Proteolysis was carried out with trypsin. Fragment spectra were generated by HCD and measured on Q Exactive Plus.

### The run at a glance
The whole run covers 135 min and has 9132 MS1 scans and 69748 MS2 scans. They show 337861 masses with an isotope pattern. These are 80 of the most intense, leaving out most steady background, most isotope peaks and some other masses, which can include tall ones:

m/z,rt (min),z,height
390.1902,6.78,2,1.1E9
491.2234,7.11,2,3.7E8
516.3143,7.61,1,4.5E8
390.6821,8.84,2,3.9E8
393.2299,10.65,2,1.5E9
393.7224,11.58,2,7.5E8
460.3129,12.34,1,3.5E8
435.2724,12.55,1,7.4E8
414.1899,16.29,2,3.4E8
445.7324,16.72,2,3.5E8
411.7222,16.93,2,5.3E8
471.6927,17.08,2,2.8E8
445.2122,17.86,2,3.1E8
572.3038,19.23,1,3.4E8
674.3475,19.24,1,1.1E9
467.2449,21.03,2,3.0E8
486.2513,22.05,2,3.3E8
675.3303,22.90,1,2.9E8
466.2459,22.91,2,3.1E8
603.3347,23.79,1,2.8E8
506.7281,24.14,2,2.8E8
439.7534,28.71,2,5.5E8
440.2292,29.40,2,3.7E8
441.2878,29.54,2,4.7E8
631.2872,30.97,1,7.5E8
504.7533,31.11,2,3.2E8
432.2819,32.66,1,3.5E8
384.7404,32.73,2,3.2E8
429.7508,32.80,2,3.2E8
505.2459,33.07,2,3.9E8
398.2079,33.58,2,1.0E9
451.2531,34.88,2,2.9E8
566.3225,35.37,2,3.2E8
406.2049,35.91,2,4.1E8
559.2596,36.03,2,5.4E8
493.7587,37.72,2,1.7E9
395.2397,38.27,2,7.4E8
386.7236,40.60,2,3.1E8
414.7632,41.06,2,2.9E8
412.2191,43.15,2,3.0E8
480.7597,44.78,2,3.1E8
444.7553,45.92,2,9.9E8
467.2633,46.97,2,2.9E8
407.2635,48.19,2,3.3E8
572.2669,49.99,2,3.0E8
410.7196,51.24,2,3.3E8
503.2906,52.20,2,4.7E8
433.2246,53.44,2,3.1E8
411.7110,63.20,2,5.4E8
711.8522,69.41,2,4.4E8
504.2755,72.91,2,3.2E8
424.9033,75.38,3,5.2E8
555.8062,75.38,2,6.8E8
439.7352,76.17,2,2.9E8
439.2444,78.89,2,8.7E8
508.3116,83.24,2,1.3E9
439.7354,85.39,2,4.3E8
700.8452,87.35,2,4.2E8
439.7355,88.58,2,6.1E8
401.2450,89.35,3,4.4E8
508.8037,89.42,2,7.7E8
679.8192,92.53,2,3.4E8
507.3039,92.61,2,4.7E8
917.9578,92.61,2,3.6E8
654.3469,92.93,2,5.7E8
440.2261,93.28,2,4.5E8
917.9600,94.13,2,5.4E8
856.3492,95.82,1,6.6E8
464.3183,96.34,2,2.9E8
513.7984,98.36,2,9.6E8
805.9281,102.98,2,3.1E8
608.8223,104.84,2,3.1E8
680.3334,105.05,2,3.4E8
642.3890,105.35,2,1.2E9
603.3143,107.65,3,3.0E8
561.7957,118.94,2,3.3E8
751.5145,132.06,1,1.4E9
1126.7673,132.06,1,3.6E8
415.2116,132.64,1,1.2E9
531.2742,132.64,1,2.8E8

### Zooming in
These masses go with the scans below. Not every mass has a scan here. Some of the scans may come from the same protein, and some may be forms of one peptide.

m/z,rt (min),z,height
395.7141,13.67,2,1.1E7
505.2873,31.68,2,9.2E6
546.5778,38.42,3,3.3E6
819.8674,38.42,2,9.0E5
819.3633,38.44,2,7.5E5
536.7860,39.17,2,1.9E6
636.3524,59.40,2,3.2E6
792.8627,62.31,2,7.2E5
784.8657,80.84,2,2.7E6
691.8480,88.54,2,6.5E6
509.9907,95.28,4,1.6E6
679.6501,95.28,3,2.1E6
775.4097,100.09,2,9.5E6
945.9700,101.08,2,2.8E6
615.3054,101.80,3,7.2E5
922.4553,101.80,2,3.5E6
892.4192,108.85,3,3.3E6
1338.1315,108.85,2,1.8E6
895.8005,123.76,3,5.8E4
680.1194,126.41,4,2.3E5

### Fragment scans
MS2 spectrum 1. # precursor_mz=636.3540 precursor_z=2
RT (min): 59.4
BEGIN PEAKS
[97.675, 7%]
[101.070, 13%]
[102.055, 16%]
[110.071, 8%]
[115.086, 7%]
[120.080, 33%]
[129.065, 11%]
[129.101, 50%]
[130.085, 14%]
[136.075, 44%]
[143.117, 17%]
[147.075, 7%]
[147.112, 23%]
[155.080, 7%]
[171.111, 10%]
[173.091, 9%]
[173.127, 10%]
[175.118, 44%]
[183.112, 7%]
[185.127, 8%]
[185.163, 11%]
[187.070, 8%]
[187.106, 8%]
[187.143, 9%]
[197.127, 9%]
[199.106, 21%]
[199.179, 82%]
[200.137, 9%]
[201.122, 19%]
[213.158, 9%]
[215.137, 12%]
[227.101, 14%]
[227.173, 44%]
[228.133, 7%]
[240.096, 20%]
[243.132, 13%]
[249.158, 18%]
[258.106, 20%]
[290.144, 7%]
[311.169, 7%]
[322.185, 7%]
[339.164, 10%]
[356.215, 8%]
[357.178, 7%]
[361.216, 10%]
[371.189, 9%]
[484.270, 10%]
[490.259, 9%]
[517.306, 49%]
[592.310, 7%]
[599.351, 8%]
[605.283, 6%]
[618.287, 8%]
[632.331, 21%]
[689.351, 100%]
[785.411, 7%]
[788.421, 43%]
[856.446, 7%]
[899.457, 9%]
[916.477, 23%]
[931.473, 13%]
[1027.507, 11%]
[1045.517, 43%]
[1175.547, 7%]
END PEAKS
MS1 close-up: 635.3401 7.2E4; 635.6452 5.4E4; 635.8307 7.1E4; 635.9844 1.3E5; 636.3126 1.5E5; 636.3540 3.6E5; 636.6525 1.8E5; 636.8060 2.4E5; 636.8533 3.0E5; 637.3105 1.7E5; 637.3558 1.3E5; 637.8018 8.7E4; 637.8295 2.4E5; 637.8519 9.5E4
Ranking:
  IIEQVGN[Deamidated]GVSVR - 0.99
Peak assignments:
175.118 → y(1)
361.216 → y(3)
517.306 → y(5)
632.331 → y(6)
689.351 → y(7)
788.421 → y(8)
916.477 → y(9)
1045.517 → y(10)
227.173 → b(2)
356.215 → b(3)
484.270 → b(4)
899.457 → y(9)-NH3
1027.507 → y(10)-H2O
199.179 → a(2)
187.106 → int. VS
200.137 → int. QV-CO
215.137 → int. IE-CO
228.133 → int. QV
240.096 → int. EQ-H2O
243.132 → int. IE
258.106 → int. EQ
371.189 → int. IEQ
101.070 → immonium Q
102.055 → immonium E

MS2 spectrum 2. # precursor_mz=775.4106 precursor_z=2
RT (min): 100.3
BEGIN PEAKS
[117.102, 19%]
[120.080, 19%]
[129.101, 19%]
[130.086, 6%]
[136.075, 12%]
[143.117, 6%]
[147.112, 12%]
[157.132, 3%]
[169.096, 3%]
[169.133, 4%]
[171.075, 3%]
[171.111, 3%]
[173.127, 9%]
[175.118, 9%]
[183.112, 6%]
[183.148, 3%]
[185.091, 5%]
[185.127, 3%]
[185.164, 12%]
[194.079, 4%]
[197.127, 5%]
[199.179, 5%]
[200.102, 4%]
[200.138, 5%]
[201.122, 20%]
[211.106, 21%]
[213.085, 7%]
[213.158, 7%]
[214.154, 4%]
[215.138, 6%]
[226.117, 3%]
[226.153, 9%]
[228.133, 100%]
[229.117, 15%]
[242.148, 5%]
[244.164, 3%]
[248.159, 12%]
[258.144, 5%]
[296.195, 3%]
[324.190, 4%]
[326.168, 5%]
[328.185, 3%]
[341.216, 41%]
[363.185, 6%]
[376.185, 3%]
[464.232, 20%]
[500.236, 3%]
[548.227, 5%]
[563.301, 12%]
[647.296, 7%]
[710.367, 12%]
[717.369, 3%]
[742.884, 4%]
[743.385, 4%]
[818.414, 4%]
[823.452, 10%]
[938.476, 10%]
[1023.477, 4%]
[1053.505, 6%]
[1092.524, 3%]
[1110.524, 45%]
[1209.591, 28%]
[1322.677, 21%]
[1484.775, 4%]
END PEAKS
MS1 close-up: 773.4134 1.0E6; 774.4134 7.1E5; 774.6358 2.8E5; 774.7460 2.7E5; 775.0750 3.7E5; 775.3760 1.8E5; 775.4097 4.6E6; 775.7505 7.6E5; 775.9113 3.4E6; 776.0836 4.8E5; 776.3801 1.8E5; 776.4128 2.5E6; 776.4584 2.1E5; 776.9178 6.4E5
Ranking:
  VQLVGDDLFVTN[Deamidated]TK - 0.99
Peak assignments:
147.112 → y(1)
248.159 → y(2)
363.185 → y(3)
464.232 → y(4)
563.301 → y(5)
710.367 → y(6)
823.452 → y(7)
938.476 → y(8)
1053.505 → y(9)
1110.524 → y(10)
1209.591 → y(11)
1322.677 → y(12)
228.133 → b(2)
341.216 → b(3)
129.101 → y(1)-H2O
130.086 → y(1)-NH3
211.106 → b(2)-NH3
324.190 → b(3)-NH3
200.138 → a(2)
173.127 → int. VT-CO
183.112 → int. VT-H2O
185.164 → int. LV-CO
201.122 → int. VT
213.158 → int. LV
214.154 → int. QL-CO
229.117 → int. DL
242.148 → int. QL
376.185 → int. DLF
120.080 → immonium F

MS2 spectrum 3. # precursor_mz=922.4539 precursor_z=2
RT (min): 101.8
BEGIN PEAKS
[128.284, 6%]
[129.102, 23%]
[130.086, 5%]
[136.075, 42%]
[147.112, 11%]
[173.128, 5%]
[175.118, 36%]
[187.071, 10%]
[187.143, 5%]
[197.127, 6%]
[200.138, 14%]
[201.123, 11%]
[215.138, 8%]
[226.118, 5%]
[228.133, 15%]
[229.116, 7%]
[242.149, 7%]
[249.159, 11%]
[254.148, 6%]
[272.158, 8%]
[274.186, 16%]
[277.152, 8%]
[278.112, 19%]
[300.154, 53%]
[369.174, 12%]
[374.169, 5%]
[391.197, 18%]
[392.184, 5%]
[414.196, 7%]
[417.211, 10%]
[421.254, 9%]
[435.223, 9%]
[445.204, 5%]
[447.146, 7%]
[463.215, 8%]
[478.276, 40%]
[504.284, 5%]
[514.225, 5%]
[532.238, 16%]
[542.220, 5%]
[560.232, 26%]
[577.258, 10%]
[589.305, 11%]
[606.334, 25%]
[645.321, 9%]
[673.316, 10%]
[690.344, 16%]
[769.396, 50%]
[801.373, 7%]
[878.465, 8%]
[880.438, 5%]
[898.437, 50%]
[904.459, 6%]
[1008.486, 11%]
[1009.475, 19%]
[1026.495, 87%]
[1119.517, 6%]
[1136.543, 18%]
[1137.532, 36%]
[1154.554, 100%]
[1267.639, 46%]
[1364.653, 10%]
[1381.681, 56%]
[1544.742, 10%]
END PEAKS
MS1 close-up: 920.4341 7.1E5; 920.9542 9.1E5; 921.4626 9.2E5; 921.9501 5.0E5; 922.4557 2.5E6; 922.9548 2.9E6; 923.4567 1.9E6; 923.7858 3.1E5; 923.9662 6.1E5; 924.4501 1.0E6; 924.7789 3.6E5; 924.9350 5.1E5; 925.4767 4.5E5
Ranking:
  ADLYNLQQEYQGFVR - 0.99
Peak assignments:
175.118 → y(1)
274.186 → y(2)
421.254 → y(3)
478.276 → y(4)
606.334 → y(5)
769.396 → y(6)
898.437 → y(7)
1026.495 → y(8)
1154.554 → y(9)
1267.639 → y(10)
1381.681 → y(11)
1544.742 → y(12)
187.071 → b(2)
300.154 → b(3)
463.215 → b(4)
577.258 → b(5)
690.344 → b(6)
589.305 → y(5)-NH3
1008.486 → y(8)-H2O
1009.475 → y(8)-NH3
1136.543 → y(9)-H2O
1137.532 → y(9)-NH3
1364.653 → y(11)-NH3
445.204 → b(4)-H2O
560.232 → b(5)-NH3
673.316 → b(6)-NH3
801.373 → b(7)-NH3
272.158 → a(3)
435.223 → a(4)
200.138 → int. NL-CO
201.123 → int. DL-CO
228.133 → int. NL
229.116 → int. DL
242.149 → int. LQ
249.159 → int. LY-CO
277.152 → int. LY
278.112 → int. YN
391.197 → int. LYN
136.075 → immonium Y

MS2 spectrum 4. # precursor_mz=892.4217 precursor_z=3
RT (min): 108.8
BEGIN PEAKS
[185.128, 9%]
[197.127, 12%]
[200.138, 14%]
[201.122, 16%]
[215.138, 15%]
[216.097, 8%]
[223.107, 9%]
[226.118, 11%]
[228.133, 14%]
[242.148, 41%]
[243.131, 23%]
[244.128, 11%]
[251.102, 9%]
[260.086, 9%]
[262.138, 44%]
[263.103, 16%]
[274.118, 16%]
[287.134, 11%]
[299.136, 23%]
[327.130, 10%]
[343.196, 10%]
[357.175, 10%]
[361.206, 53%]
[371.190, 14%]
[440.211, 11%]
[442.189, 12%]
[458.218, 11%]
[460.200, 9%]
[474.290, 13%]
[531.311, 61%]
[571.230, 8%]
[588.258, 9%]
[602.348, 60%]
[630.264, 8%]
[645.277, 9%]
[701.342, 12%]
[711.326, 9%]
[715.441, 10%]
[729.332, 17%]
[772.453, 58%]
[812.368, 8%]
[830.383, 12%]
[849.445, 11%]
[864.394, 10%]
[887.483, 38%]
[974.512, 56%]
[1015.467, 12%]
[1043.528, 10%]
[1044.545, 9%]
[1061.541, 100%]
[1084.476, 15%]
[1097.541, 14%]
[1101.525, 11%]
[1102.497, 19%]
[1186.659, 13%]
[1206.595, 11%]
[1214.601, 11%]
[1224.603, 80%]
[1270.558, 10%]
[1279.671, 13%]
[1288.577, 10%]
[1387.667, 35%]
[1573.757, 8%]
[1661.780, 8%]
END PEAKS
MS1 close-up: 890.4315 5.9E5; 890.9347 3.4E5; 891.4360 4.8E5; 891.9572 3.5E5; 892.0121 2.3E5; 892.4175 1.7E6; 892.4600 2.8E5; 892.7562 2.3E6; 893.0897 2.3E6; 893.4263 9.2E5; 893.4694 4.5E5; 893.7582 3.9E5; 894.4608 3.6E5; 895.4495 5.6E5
Ranking:
  GAIESGDVTGQSWYYSSDGLAGIVDK - 0.99
Peak assignments:
262.138 → y(2)
361.206 → y(3)
474.290 → y(4)
531.311 → y(5)
602.348 → y(6)
772.453 → y(8)
887.483 → y(9)
974.512 → y(10)
1061.541 → y(11)
1224.603 → y(12)
1387.667 → y(13)
1573.757 → y(14)
242.148 → b(3)
371.190 → b(4)
458.218 → b(5)
630.264 → b(7)
729.332 → b(8)
830.383 → b(9)
1015.467 → b(11)
1102.497 → b(12)
1288.577 → b(13)
244.128 → y(2)-H2O
343.196 → y(3)-H2O
1043.528 → y(11)-H2O
1206.595 → y(12)-H2O
440.211 → b(5)-H2O
711.326 → b(8)-H2O
812.368 → b(9)-H2O
1084.476 → b(12)-H2O
1270.558 → b(13)-H2O
701.342 → a(8)
185.128 → int. AI
201.122 → int. VT
215.138 → int. IE-CO
216.097 → int. QS
223.107 → int. YS-CO
243.131 → int. IE
251.102 → int. YS
260.086 → int. SGD
274.118 → int. SW
287.134 → int. TGQ
299.136 → int. YY-CO
327.130 → int. YY
357.175 → int. DGLA

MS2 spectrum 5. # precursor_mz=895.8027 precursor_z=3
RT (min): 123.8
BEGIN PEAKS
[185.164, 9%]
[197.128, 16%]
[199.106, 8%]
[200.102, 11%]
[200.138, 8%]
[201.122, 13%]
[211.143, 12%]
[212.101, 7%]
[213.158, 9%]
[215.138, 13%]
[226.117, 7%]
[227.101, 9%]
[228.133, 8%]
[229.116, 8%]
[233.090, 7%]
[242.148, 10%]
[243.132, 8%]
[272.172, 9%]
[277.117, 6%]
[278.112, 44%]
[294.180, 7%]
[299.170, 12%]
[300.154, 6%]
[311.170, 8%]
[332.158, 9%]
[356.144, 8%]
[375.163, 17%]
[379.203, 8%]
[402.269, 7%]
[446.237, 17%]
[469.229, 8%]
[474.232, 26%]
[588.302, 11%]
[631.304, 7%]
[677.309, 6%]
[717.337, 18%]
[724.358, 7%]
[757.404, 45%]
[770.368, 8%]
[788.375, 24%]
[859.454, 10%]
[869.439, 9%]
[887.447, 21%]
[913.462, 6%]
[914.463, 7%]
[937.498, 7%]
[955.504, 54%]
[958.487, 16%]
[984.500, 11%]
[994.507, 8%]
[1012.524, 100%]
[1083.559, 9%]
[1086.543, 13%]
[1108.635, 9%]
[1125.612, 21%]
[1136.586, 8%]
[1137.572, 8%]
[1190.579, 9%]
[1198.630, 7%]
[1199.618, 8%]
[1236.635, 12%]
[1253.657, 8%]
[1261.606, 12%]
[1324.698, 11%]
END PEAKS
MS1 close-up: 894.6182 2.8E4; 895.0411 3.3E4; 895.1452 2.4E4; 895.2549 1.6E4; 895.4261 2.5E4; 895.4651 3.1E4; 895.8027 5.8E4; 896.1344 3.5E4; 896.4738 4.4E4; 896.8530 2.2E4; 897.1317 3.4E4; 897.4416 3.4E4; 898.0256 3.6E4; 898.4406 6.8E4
Ranking:
  YNPVPLTFEEAVAQLGPTPEEIAAK picked at isotope +1 - 0.99
Peak assignments:
402.269 → y(4)
757.404 → y(7)
379.203 → y(7)^2+
955.504 → y(9)
1012.524 → y(10)
1125.612 → y(11)
1253.657 → y(12)
1324.698 → y(13)
278.112 → b(2)
375.163 → b(3)
474.232 → b(4)
1190.579 → b(10)
1261.606 → b(11)
200.138 → y(2)-H2O
201.122 → y(2)-NH3
937.498 → y(9)-H2O
994.507 → y(10)-H2O
1236.635 → y(12)-NH3
914.463 → b(8)-H2O
446.237 → a(4)
197.128 → int. PV
199.106 → int. PT
200.102 → int. AQ
211.143 → int. PL
212.101 → int. NP
215.138 → int. LT
227.101 → int. PE
242.148 → int. QL
243.132 → int. EI
277.117 → int. FE
294.180 → int. PVP
299.170 → int. VAQ
300.154 → int. EAV
311.170 → int. NPV
356.144 → int. PEE
469.229 → int. PEEI
588.302 → int. PLTFE
717.337 → int. PLTFEE

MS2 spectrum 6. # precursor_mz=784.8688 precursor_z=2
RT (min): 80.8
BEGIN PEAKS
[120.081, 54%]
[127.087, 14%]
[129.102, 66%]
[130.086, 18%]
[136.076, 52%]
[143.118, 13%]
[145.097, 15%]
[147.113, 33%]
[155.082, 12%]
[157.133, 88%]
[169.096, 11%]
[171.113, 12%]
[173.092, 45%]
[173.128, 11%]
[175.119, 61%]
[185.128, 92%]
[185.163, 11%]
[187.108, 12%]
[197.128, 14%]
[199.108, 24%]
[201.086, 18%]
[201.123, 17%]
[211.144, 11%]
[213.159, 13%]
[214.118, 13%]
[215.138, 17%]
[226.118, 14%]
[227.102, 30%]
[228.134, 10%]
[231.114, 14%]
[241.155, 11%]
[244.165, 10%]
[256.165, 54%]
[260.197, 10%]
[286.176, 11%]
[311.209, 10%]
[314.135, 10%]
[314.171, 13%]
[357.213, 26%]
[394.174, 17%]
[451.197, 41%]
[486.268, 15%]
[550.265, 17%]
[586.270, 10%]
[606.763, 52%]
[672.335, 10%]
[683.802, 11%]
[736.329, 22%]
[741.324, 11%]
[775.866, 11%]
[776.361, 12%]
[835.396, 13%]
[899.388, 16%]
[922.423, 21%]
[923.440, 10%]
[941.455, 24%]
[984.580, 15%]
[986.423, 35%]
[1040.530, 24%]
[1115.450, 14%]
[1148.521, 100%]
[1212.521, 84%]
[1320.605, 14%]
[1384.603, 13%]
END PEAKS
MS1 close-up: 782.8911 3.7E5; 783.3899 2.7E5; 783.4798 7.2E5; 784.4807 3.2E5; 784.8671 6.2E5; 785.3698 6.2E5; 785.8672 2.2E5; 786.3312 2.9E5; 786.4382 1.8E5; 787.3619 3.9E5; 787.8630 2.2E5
Ranking:
  AIATPESYADM[Oxidation]LDR - 0.99
Peak assignments:
175.119 → y(1)
550.265 → y(4)
736.329 → y(6)
899.388 → y(7)
986.423 → y(8)
1212.521 → y(10)
606.763 → y(10)^2+
1384.603 → y(12)
185.128 → b(2)
256.165 → b(3)
357.213 → b(4)
486.268 → y(4)-CH4SO
835.396 → y(7)-CH4SO
922.423 → y(8)-CH4SO
1148.521 → y(10)-CH4SO
1320.605 → y(12)-CH4SO
683.802 → y(12)-H2O^2+
157.133 → a(2)
775.866 → precursor-H2O^2+
145.097 → int. AT-CO
155.082 → int. AT-H2O
171.113 → int. TP-CO
173.092 → int. AT
199.108 → int. TP
227.102 → int. PE
286.176 → int. IAT
314.135 → int. PES
136.076 → immonium Y
776.361 → precursor-H2O^2+ isotope

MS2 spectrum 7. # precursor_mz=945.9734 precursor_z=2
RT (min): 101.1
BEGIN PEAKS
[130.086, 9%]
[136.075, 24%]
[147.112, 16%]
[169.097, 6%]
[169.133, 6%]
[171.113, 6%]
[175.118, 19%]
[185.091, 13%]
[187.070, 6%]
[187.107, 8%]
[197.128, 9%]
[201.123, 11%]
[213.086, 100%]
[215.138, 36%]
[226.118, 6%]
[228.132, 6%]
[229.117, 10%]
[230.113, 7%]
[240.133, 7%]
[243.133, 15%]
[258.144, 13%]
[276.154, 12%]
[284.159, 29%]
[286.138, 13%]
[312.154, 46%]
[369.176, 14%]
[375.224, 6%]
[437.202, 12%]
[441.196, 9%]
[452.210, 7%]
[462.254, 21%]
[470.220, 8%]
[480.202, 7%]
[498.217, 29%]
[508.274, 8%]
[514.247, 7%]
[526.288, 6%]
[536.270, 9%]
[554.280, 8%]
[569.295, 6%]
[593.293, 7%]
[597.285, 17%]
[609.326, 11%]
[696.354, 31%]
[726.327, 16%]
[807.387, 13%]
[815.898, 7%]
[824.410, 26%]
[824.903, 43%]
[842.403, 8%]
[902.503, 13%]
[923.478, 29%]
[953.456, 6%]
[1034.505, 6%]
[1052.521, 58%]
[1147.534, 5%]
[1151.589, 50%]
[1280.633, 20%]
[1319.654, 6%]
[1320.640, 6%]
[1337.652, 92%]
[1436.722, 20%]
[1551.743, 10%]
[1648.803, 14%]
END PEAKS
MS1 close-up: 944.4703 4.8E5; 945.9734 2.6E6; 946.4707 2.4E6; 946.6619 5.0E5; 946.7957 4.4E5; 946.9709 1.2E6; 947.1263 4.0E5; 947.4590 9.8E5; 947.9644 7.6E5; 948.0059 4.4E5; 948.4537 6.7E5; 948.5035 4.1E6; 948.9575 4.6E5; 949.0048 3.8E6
Ranking: no reliable match

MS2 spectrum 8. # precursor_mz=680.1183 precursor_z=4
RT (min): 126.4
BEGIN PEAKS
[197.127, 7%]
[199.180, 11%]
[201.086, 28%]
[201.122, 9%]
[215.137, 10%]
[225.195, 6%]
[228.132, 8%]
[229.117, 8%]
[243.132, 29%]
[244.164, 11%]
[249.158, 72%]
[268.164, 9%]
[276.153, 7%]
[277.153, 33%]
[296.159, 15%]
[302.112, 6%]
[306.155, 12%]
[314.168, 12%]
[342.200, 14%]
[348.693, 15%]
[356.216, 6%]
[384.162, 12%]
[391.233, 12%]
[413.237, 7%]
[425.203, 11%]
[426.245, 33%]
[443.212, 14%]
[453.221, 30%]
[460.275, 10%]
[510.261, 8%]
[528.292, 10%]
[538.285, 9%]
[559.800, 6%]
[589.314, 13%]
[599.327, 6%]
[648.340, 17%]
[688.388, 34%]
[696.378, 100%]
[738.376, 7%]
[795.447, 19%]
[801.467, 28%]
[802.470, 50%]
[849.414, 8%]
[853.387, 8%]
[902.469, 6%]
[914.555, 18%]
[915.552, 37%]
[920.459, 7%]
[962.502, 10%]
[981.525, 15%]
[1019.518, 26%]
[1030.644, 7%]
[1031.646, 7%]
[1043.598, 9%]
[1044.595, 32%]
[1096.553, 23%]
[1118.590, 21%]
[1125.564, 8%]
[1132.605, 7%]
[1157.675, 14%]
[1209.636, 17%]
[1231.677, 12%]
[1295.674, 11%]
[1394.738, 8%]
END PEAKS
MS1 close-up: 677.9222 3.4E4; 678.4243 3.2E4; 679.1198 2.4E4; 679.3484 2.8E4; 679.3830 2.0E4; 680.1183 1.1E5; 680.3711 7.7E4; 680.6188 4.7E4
Ranking:
  YLVDQLHQAGIGVILDWVPAHFPK picked at isotope +1 - 0.99
Peak assignments:
244.164 → y(2)
391.233 → y(3)
528.292 → y(4)
599.327 → y(5)
696.378 → y(6)
348.693 → y(6)^2+
795.447 → y(7)
981.525 → y(8)
1096.553 → y(9)
1209.636 → y(10)
277.153 → b(2)
1125.564 → b(10)
1295.674 → b(12)
648.340 → b(12)^2+
1394.738 → b(13)
249.158 → a(2)
228.132 → int. GIG
268.164 → int. VPA
306.155 → int. PAH
342.200 → int. ILD
453.221 → int. PAHF

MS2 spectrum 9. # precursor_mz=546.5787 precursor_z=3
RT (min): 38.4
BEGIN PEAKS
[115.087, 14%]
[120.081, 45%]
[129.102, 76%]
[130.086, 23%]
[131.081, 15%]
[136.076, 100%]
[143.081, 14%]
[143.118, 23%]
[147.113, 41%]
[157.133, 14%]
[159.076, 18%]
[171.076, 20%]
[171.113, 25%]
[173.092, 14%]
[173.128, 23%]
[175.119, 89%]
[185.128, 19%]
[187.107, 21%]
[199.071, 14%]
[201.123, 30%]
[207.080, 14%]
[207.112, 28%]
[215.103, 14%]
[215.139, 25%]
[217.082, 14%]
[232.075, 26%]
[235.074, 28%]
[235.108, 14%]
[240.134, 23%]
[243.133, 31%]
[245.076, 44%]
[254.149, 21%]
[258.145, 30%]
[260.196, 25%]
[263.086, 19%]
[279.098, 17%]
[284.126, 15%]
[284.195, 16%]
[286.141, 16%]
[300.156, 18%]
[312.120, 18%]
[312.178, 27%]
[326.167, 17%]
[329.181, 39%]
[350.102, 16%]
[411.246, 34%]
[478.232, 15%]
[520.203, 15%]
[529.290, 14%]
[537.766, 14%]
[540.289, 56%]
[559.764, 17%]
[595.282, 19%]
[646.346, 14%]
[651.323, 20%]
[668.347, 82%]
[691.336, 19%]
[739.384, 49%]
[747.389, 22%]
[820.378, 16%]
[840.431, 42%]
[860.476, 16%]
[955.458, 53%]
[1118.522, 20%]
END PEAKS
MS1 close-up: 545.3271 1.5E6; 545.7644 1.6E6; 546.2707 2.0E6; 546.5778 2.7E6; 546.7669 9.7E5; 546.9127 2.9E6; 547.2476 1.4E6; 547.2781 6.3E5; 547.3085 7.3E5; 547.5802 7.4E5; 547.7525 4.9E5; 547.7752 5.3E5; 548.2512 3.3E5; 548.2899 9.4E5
Ranking:
  M[Oxidation]SDVAYDTAQEVHR - 0.99
Peak assignments:
175.119 → y(1)
312.178 → y(2)
411.246 → y(3)
540.289 → y(4)
668.347 → y(5)
739.384 → y(6)
840.431 → y(7)
955.458 → y(8)
478.232 → y(8)^2+
1118.522 → y(9)
559.764 → y(9)^2+
595.282 → y(10)^2+
235.074 → b(2)
350.102 → b(3)
520.203 → b(5)
651.323 → y(5)-NH3
326.167 → y(5)-NH3^2+
171.076 → b(2)-CH4SO
207.080 → a(2)
143.118 → int. VA-CO
171.113 → int. VA
173.092 → int. TA
187.107 → int. DV-CO
199.071 → int. DT-H2O
207.112 → int. AY-CO
215.103 → int. DV
217.082 → int. DT
235.108 → int. AY
279.098 → int. YD
286.141 → int. DVA
136.076 → immonium Y

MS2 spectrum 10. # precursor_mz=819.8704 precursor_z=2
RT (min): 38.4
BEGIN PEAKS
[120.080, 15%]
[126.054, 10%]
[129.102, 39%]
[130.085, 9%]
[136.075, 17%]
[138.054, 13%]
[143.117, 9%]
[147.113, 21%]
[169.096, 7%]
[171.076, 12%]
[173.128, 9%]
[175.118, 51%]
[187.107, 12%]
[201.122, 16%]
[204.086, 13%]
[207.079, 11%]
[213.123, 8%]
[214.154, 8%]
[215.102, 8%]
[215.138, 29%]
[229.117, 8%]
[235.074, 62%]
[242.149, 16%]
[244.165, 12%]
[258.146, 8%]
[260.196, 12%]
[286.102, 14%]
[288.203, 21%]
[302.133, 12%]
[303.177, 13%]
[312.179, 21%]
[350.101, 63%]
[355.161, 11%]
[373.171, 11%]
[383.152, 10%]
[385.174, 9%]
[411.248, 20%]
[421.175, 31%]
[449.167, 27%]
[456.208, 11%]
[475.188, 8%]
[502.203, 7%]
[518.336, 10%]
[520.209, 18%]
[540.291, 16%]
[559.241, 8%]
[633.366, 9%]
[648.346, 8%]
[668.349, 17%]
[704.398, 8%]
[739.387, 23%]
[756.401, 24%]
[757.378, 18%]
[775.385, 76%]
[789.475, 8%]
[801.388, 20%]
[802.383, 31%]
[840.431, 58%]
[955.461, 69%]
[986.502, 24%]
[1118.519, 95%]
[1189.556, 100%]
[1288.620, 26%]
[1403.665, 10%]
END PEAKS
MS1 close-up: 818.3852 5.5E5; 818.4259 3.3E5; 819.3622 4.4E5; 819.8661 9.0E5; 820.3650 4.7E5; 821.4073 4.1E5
Ranking:
  M[Oxidation]SDVAYDTAQEVHR picked at isotope +1 - 0.99
Peak assignments:
175.118 → y(1)
312.179 → y(2)
411.248 → y(3)
540.291 → y(4)
668.349 → y(5)
739.387 → y(6)
840.431 → y(7)
955.461 → y(8)
1118.519 → y(9)
1189.556 → y(10)
1288.620 → y(11)
1403.665 → y(12)
235.074 → b(2)
350.101 → b(3)
449.167 → b(4)
520.209 → b(5)
171.076 → b(2)-CH4SO
286.102 → b(3)-CH4SO
385.174 → b(4)-CH4SO
456.208 → b(5)-CH4SO
502.203 → b(5)-H2O
207.079 → a(2)
421.175 → a(4)
187.107 → int. DV-CO
201.122 → int. EV-CO
215.102 → int. DV
229.117 → int. EV
302.133 → int. SDV
373.171 → int. SDVA
136.075 → immonium Y

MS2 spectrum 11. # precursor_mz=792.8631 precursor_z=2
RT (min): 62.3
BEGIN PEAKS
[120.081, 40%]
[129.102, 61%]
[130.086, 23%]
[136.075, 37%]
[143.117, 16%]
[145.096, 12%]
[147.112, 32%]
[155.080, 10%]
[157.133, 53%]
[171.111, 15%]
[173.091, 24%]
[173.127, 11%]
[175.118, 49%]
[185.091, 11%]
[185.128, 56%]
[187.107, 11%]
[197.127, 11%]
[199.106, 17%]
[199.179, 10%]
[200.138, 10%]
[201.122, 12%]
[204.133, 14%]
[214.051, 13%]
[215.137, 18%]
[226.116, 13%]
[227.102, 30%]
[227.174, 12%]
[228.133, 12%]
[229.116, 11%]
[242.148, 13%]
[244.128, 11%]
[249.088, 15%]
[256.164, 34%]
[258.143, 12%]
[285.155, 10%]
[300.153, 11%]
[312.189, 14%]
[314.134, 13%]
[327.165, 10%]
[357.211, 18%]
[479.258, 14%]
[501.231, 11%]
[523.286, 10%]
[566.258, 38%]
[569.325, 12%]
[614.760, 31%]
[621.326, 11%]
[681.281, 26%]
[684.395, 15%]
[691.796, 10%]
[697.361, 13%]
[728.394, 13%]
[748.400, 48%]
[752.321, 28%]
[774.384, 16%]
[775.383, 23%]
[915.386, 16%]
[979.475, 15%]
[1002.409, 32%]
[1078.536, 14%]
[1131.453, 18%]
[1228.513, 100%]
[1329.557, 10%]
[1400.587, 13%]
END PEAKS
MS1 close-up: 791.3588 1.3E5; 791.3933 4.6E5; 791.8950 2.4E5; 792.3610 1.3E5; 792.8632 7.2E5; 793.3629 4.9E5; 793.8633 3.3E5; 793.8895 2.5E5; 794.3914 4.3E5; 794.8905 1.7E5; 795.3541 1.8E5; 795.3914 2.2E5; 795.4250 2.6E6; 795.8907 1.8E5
Relative to scan 6, the neutral mass is about 15.99 Da heavier. Recurring here: scan 6's b(2), b(3), b(4) and y(1). Moved by the same mass: scan 6's y(4) to 566.258, y(6) to 752.321, y(7) to 915.386, y(8) to 1002.409, y(10) to 1228.513.
Ranking:
  AIATPESYADM[Dioxidation]LDR - 0.85
Peak assignments:
175.118 → y(1)
566.258 → y(4)
681.281 → y(5)
752.321 → y(6)
915.386 → y(7)
1002.409 → y(8)
1131.453 → y(9)
1228.513 → y(10)
614.760 → y(10)^2+
1329.557 → y(11)
1400.587 → y(12)
185.128 → b(2)
256.164 → b(3)
357.211 → b(4)
691.796 → y(12)-H2O^2+
157.133 → a(2)
145.096 → int. AT-CO
155.080 → int. AT-H2O
171.111 → int. TP-CO
173.091 → int. AT
199.106 → int. TP
201.122 → int. LD-CO
227.102 → int. PE
229.116 → int. LD
314.134 → int. PES
136.075 → immonium Y

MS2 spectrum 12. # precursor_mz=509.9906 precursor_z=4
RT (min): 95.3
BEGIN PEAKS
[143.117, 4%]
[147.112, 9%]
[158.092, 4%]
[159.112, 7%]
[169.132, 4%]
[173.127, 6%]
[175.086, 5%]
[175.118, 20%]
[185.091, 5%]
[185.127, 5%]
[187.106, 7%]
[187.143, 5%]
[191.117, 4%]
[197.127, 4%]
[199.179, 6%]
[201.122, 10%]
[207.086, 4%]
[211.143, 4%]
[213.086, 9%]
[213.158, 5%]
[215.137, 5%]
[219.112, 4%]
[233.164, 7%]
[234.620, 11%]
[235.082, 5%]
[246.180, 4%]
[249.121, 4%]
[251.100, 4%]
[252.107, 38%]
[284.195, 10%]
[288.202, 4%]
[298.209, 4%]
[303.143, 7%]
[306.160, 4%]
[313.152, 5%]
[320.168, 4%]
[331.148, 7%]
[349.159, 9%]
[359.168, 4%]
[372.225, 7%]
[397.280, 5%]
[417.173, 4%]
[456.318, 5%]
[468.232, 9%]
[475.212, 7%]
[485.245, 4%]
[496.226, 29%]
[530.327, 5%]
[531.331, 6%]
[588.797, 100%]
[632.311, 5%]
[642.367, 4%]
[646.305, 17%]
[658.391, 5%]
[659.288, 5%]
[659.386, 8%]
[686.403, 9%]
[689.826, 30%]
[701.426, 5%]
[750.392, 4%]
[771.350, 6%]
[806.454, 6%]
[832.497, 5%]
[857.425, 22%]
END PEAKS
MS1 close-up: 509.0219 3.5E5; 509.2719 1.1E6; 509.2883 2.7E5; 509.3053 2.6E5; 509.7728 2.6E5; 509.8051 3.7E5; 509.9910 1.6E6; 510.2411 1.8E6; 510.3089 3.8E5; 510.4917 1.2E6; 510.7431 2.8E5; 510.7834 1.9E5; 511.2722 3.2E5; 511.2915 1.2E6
Ranking:
  HNPFYSN[Deamidated]YRPQFYFR - 0.99
Peak assignments:
175.118 → y(1)
485.245 → y(3)
632.311 → y(4)
857.425 → y(6)
588.797 → y(8)^2+
646.305 → y(9)^2+
689.826 → y(10)^2+
771.350 → y(11)^2+
252.107 → b(2)
349.159 → b(3)
175.086 → b(3)^2+
496.226 → b(4)
659.288 → b(5)
158.092 → y(1)-NH3
235.082 → b(2)-NH3
331.148 → b(3)-H2O
468.232 → a(4)
251.100 → int. YS
320.168 → int. YR
359.168 → int. NPF

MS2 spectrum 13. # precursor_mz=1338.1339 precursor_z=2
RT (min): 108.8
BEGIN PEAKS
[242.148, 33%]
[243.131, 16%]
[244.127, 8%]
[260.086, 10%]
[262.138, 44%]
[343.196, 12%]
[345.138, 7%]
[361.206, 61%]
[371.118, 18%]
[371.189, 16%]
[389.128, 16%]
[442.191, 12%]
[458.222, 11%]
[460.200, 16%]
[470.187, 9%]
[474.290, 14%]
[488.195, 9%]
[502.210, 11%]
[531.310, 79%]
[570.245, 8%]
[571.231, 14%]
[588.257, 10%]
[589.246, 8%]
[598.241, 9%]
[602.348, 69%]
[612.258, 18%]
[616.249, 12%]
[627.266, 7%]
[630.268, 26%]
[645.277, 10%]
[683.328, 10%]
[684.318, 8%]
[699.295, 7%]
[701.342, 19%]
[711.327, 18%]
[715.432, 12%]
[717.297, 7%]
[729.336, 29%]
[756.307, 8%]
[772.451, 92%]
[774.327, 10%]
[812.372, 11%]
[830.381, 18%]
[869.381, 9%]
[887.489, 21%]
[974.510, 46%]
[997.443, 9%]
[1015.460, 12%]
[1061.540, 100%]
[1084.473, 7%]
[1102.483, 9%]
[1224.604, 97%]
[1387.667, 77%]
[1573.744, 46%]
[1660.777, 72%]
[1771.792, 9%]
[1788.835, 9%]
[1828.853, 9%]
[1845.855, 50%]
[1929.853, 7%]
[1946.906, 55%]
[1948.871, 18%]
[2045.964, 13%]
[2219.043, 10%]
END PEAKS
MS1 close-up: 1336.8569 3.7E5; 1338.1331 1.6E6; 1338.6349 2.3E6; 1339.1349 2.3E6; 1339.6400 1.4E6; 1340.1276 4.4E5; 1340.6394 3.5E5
Same neutral mass as scan 4, at another charge and at about the same time. The peaks in common include scan 4's y(5), y(6), y(8), y(10), y(11), y(12), y(13) and y(14).
Ranking:
  GAIESGDVTGQSWYYSSDGLAGIVDK - 0.99
Peak assignments:
262.138 → y(2)
361.206 → y(3)
474.290 → y(4)
531.310 → y(5)
602.348 → y(6)
715.432 → y(7)
772.451 → y(8)
974.510 → y(10)
1061.540 → y(11)
1224.604 → y(12)
1387.667 → y(13)
1573.744 → y(14)
1660.777 → y(15)
1788.835 → y(16)
1845.855 → y(17)
1946.906 → y(18)
2045.964 → y(19)
242.148 → b(3)
371.189 → b(4)
458.222 → b(5)
630.268 → b(7)
729.336 → b(8)
830.381 → b(9)
1015.460 → b(11)
244.127 → y(2)-H2O
343.196 → y(3)-H2O
1771.792 → y(16)-NH3
612.258 → b(7)-H2O
711.327 → b(8)-H2O
812.372 → b(9)-H2O
701.342 → a(8)
243.131 → int. IE
260.086 → int. SGD
389.128 → int. ESGD

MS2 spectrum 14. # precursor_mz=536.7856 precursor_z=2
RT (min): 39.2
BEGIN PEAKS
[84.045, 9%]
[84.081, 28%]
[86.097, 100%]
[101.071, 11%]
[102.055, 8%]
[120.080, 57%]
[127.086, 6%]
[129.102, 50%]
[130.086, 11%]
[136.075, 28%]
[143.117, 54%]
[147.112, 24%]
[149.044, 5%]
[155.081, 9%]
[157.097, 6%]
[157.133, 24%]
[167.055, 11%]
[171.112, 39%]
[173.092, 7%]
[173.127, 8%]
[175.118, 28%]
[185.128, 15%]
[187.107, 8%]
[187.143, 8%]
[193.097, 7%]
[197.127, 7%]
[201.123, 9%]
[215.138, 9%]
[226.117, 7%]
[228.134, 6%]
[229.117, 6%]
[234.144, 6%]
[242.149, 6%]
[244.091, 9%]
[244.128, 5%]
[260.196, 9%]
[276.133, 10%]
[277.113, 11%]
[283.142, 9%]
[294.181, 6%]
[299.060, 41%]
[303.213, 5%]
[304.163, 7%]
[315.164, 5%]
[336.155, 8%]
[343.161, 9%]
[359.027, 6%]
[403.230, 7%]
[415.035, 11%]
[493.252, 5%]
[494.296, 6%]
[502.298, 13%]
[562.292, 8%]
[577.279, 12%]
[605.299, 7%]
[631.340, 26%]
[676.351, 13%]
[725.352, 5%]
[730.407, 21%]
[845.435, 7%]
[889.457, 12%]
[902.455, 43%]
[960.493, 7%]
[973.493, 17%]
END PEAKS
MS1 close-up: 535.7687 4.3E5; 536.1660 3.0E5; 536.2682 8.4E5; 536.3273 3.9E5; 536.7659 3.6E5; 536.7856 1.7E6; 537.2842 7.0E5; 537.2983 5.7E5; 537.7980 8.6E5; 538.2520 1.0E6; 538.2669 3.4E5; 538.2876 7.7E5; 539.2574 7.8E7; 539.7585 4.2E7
Ranking:
  VAGDVEVVER - 0.99
Peak assignments:
175.118 → y(1)
304.163 → y(2)
403.230 → y(3)
502.298 → y(4)
631.340 → y(5)
730.407 → y(6)
845.435 → y(7)
902.455 → y(8)
973.493 → y(9)
171.112 → b(2)
228.134 → b(3)
343.161 → b(4)
143.117 → a(2)
315.164 → a(4)
244.091 → int. AGD
84.045 → immonium E-H2O
102.055 → immonium E

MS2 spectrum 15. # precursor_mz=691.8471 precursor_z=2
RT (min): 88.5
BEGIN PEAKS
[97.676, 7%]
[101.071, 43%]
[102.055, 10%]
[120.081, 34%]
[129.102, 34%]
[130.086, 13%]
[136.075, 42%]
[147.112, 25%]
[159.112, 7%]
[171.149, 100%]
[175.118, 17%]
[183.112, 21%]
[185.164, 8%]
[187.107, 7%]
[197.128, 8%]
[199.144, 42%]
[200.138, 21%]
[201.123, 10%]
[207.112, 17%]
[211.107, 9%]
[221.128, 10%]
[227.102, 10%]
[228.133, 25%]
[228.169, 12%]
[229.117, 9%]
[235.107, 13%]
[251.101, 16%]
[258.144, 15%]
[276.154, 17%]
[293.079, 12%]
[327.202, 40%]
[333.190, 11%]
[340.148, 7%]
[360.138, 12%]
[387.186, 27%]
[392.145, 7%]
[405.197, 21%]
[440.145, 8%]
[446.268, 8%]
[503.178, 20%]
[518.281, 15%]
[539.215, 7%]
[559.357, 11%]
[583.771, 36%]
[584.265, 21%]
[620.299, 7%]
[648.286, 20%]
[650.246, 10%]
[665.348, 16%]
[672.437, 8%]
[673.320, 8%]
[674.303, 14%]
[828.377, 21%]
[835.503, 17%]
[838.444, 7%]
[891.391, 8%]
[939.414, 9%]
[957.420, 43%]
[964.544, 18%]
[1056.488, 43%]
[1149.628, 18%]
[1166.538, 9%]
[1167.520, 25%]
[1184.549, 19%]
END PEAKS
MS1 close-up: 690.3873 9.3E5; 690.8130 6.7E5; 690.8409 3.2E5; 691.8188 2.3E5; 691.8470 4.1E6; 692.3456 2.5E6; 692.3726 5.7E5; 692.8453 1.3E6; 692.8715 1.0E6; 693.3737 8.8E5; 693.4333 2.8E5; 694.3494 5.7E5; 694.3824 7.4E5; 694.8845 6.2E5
Ranking:
  VVQVEM[Dioxidation]FIEEK - 0.90
Peak assignments:
147.112 → y(1)
276.154 → y(2)
405.197 → y(3)
518.281 → y(4)
665.348 → y(5)
828.377 → y(6)
957.420 → y(7)
1056.488 → y(8)
1184.549 → y(9)
199.144 → b(2)
327.202 → b(3)
129.102 → y(1)-H2O
130.086 → y(1)-NH3
258.144 → y(2)-H2O
387.186 → y(3)-H2O
939.414 → y(7)-H2O
1166.538 → y(9)-H2O
1167.520 → y(9)-NH3
583.771 → y(9)-H2O^2+
584.265 → y(9)-NH3^2+
171.149 → a(2)
200.138 → int. VQ-CO
201.123 → int. VE-CO
211.107 → int. VE-H2O
228.133 → int. VQ
229.117 → int. VE
293.079 → int. EM[Dioxidation]
392.145 → int. VEM[Dioxidation]
440.145 → int. EM[Dioxidation]F
539.215 → int. VEM[Dioxidation]F
101.071 → immonium Q
102.055 → immonium E
120.081 → immonium F

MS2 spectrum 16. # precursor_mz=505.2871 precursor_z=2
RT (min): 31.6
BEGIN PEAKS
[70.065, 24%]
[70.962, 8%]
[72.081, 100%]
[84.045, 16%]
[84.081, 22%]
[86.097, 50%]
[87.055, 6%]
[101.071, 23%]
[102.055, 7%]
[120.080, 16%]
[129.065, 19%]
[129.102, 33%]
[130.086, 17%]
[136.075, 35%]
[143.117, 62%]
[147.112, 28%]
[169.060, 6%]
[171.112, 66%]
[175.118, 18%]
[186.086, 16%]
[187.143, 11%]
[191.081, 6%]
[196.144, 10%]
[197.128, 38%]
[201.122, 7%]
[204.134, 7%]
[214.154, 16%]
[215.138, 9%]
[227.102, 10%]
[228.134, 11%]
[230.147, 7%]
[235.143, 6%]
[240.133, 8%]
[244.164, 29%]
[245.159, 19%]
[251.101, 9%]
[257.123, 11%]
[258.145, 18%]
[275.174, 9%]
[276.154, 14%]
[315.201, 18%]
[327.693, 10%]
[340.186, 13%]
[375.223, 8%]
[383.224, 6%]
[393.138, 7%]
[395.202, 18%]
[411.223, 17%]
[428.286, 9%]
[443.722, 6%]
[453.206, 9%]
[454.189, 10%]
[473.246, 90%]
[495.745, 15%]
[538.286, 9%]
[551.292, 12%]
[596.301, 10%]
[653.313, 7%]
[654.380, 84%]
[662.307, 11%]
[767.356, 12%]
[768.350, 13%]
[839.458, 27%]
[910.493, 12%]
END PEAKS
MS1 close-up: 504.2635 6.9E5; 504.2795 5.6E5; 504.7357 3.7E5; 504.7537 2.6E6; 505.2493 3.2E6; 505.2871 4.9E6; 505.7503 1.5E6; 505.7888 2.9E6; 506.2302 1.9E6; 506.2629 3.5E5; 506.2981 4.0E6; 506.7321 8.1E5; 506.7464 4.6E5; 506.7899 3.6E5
Ranking:
  VAGQPEIAPK - 0.99
Peak assignments:
147.112 → y(1)
244.164 → y(2)
315.201 → y(3)
428.286 → y(4)
654.380 → y(6)
327.693 → y(6)^2+
839.458 → y(8)
910.493 → y(9)
171.112 → b(2)
228.134 → b(3)
129.102 → y(1)-H2O
130.086 → y(1)-NH3
411.223 → y(8)-H2O^2+
143.117 → a(2)
129.065 → int. AG
186.086 → int. GQ
227.102 → int. PE
257.123 → int. AGQ
340.186 → int. PEI
70.065 → immonium P
72.081 → immonium V
84.045 → immonium E-H2O
84.081 → immonium K-NH3
86.097 → immonium L/I
101.071 → immonium Q
102.055 → immonium E

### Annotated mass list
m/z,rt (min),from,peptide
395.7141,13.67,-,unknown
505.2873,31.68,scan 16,VAGQPEIAPK
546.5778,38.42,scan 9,M[Oxidation]SDVAYDTAQEVHR
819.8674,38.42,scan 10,M[Oxidation]SDVAYDTAQEVHR picked at isotope +1
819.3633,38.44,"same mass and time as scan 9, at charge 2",M[Oxidation]SDVAYDTAQEVHR
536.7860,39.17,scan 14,VAGDVEVVER
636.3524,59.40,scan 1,IIEQVGN[Deamidated]GVSVR
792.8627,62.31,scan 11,AIATPESYADM[Dioxidation]LDR
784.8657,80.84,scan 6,AIATPESYADM[Oxidation]LDR
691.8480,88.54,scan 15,VVQVEM[Dioxidation]FIEEK
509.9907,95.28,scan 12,HNPFYSN[Deamidated]YRPQFYFR
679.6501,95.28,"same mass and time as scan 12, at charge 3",HNPFYSN[Deamidated]YRPQFYFR
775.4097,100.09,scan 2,VQLVGDDLFVTN[Deamidated]TK
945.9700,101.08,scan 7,unknown
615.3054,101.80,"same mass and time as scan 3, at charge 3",ADLYNLQQEYQGFVR
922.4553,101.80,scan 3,ADLYNLQQEYQGFVR
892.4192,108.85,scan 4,GAIESGDVTGQSWYYSSDGLAGIVDK
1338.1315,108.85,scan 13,GAIESGDVTGQSWYYSSDGLAGIVDK
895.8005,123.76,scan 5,YNPVPLTFEEAVAQLGPTPEEIAAK picked at isotope +1
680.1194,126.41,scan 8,YLVDQLHQAGIGVILDWVPAHFPK picked at isotope +1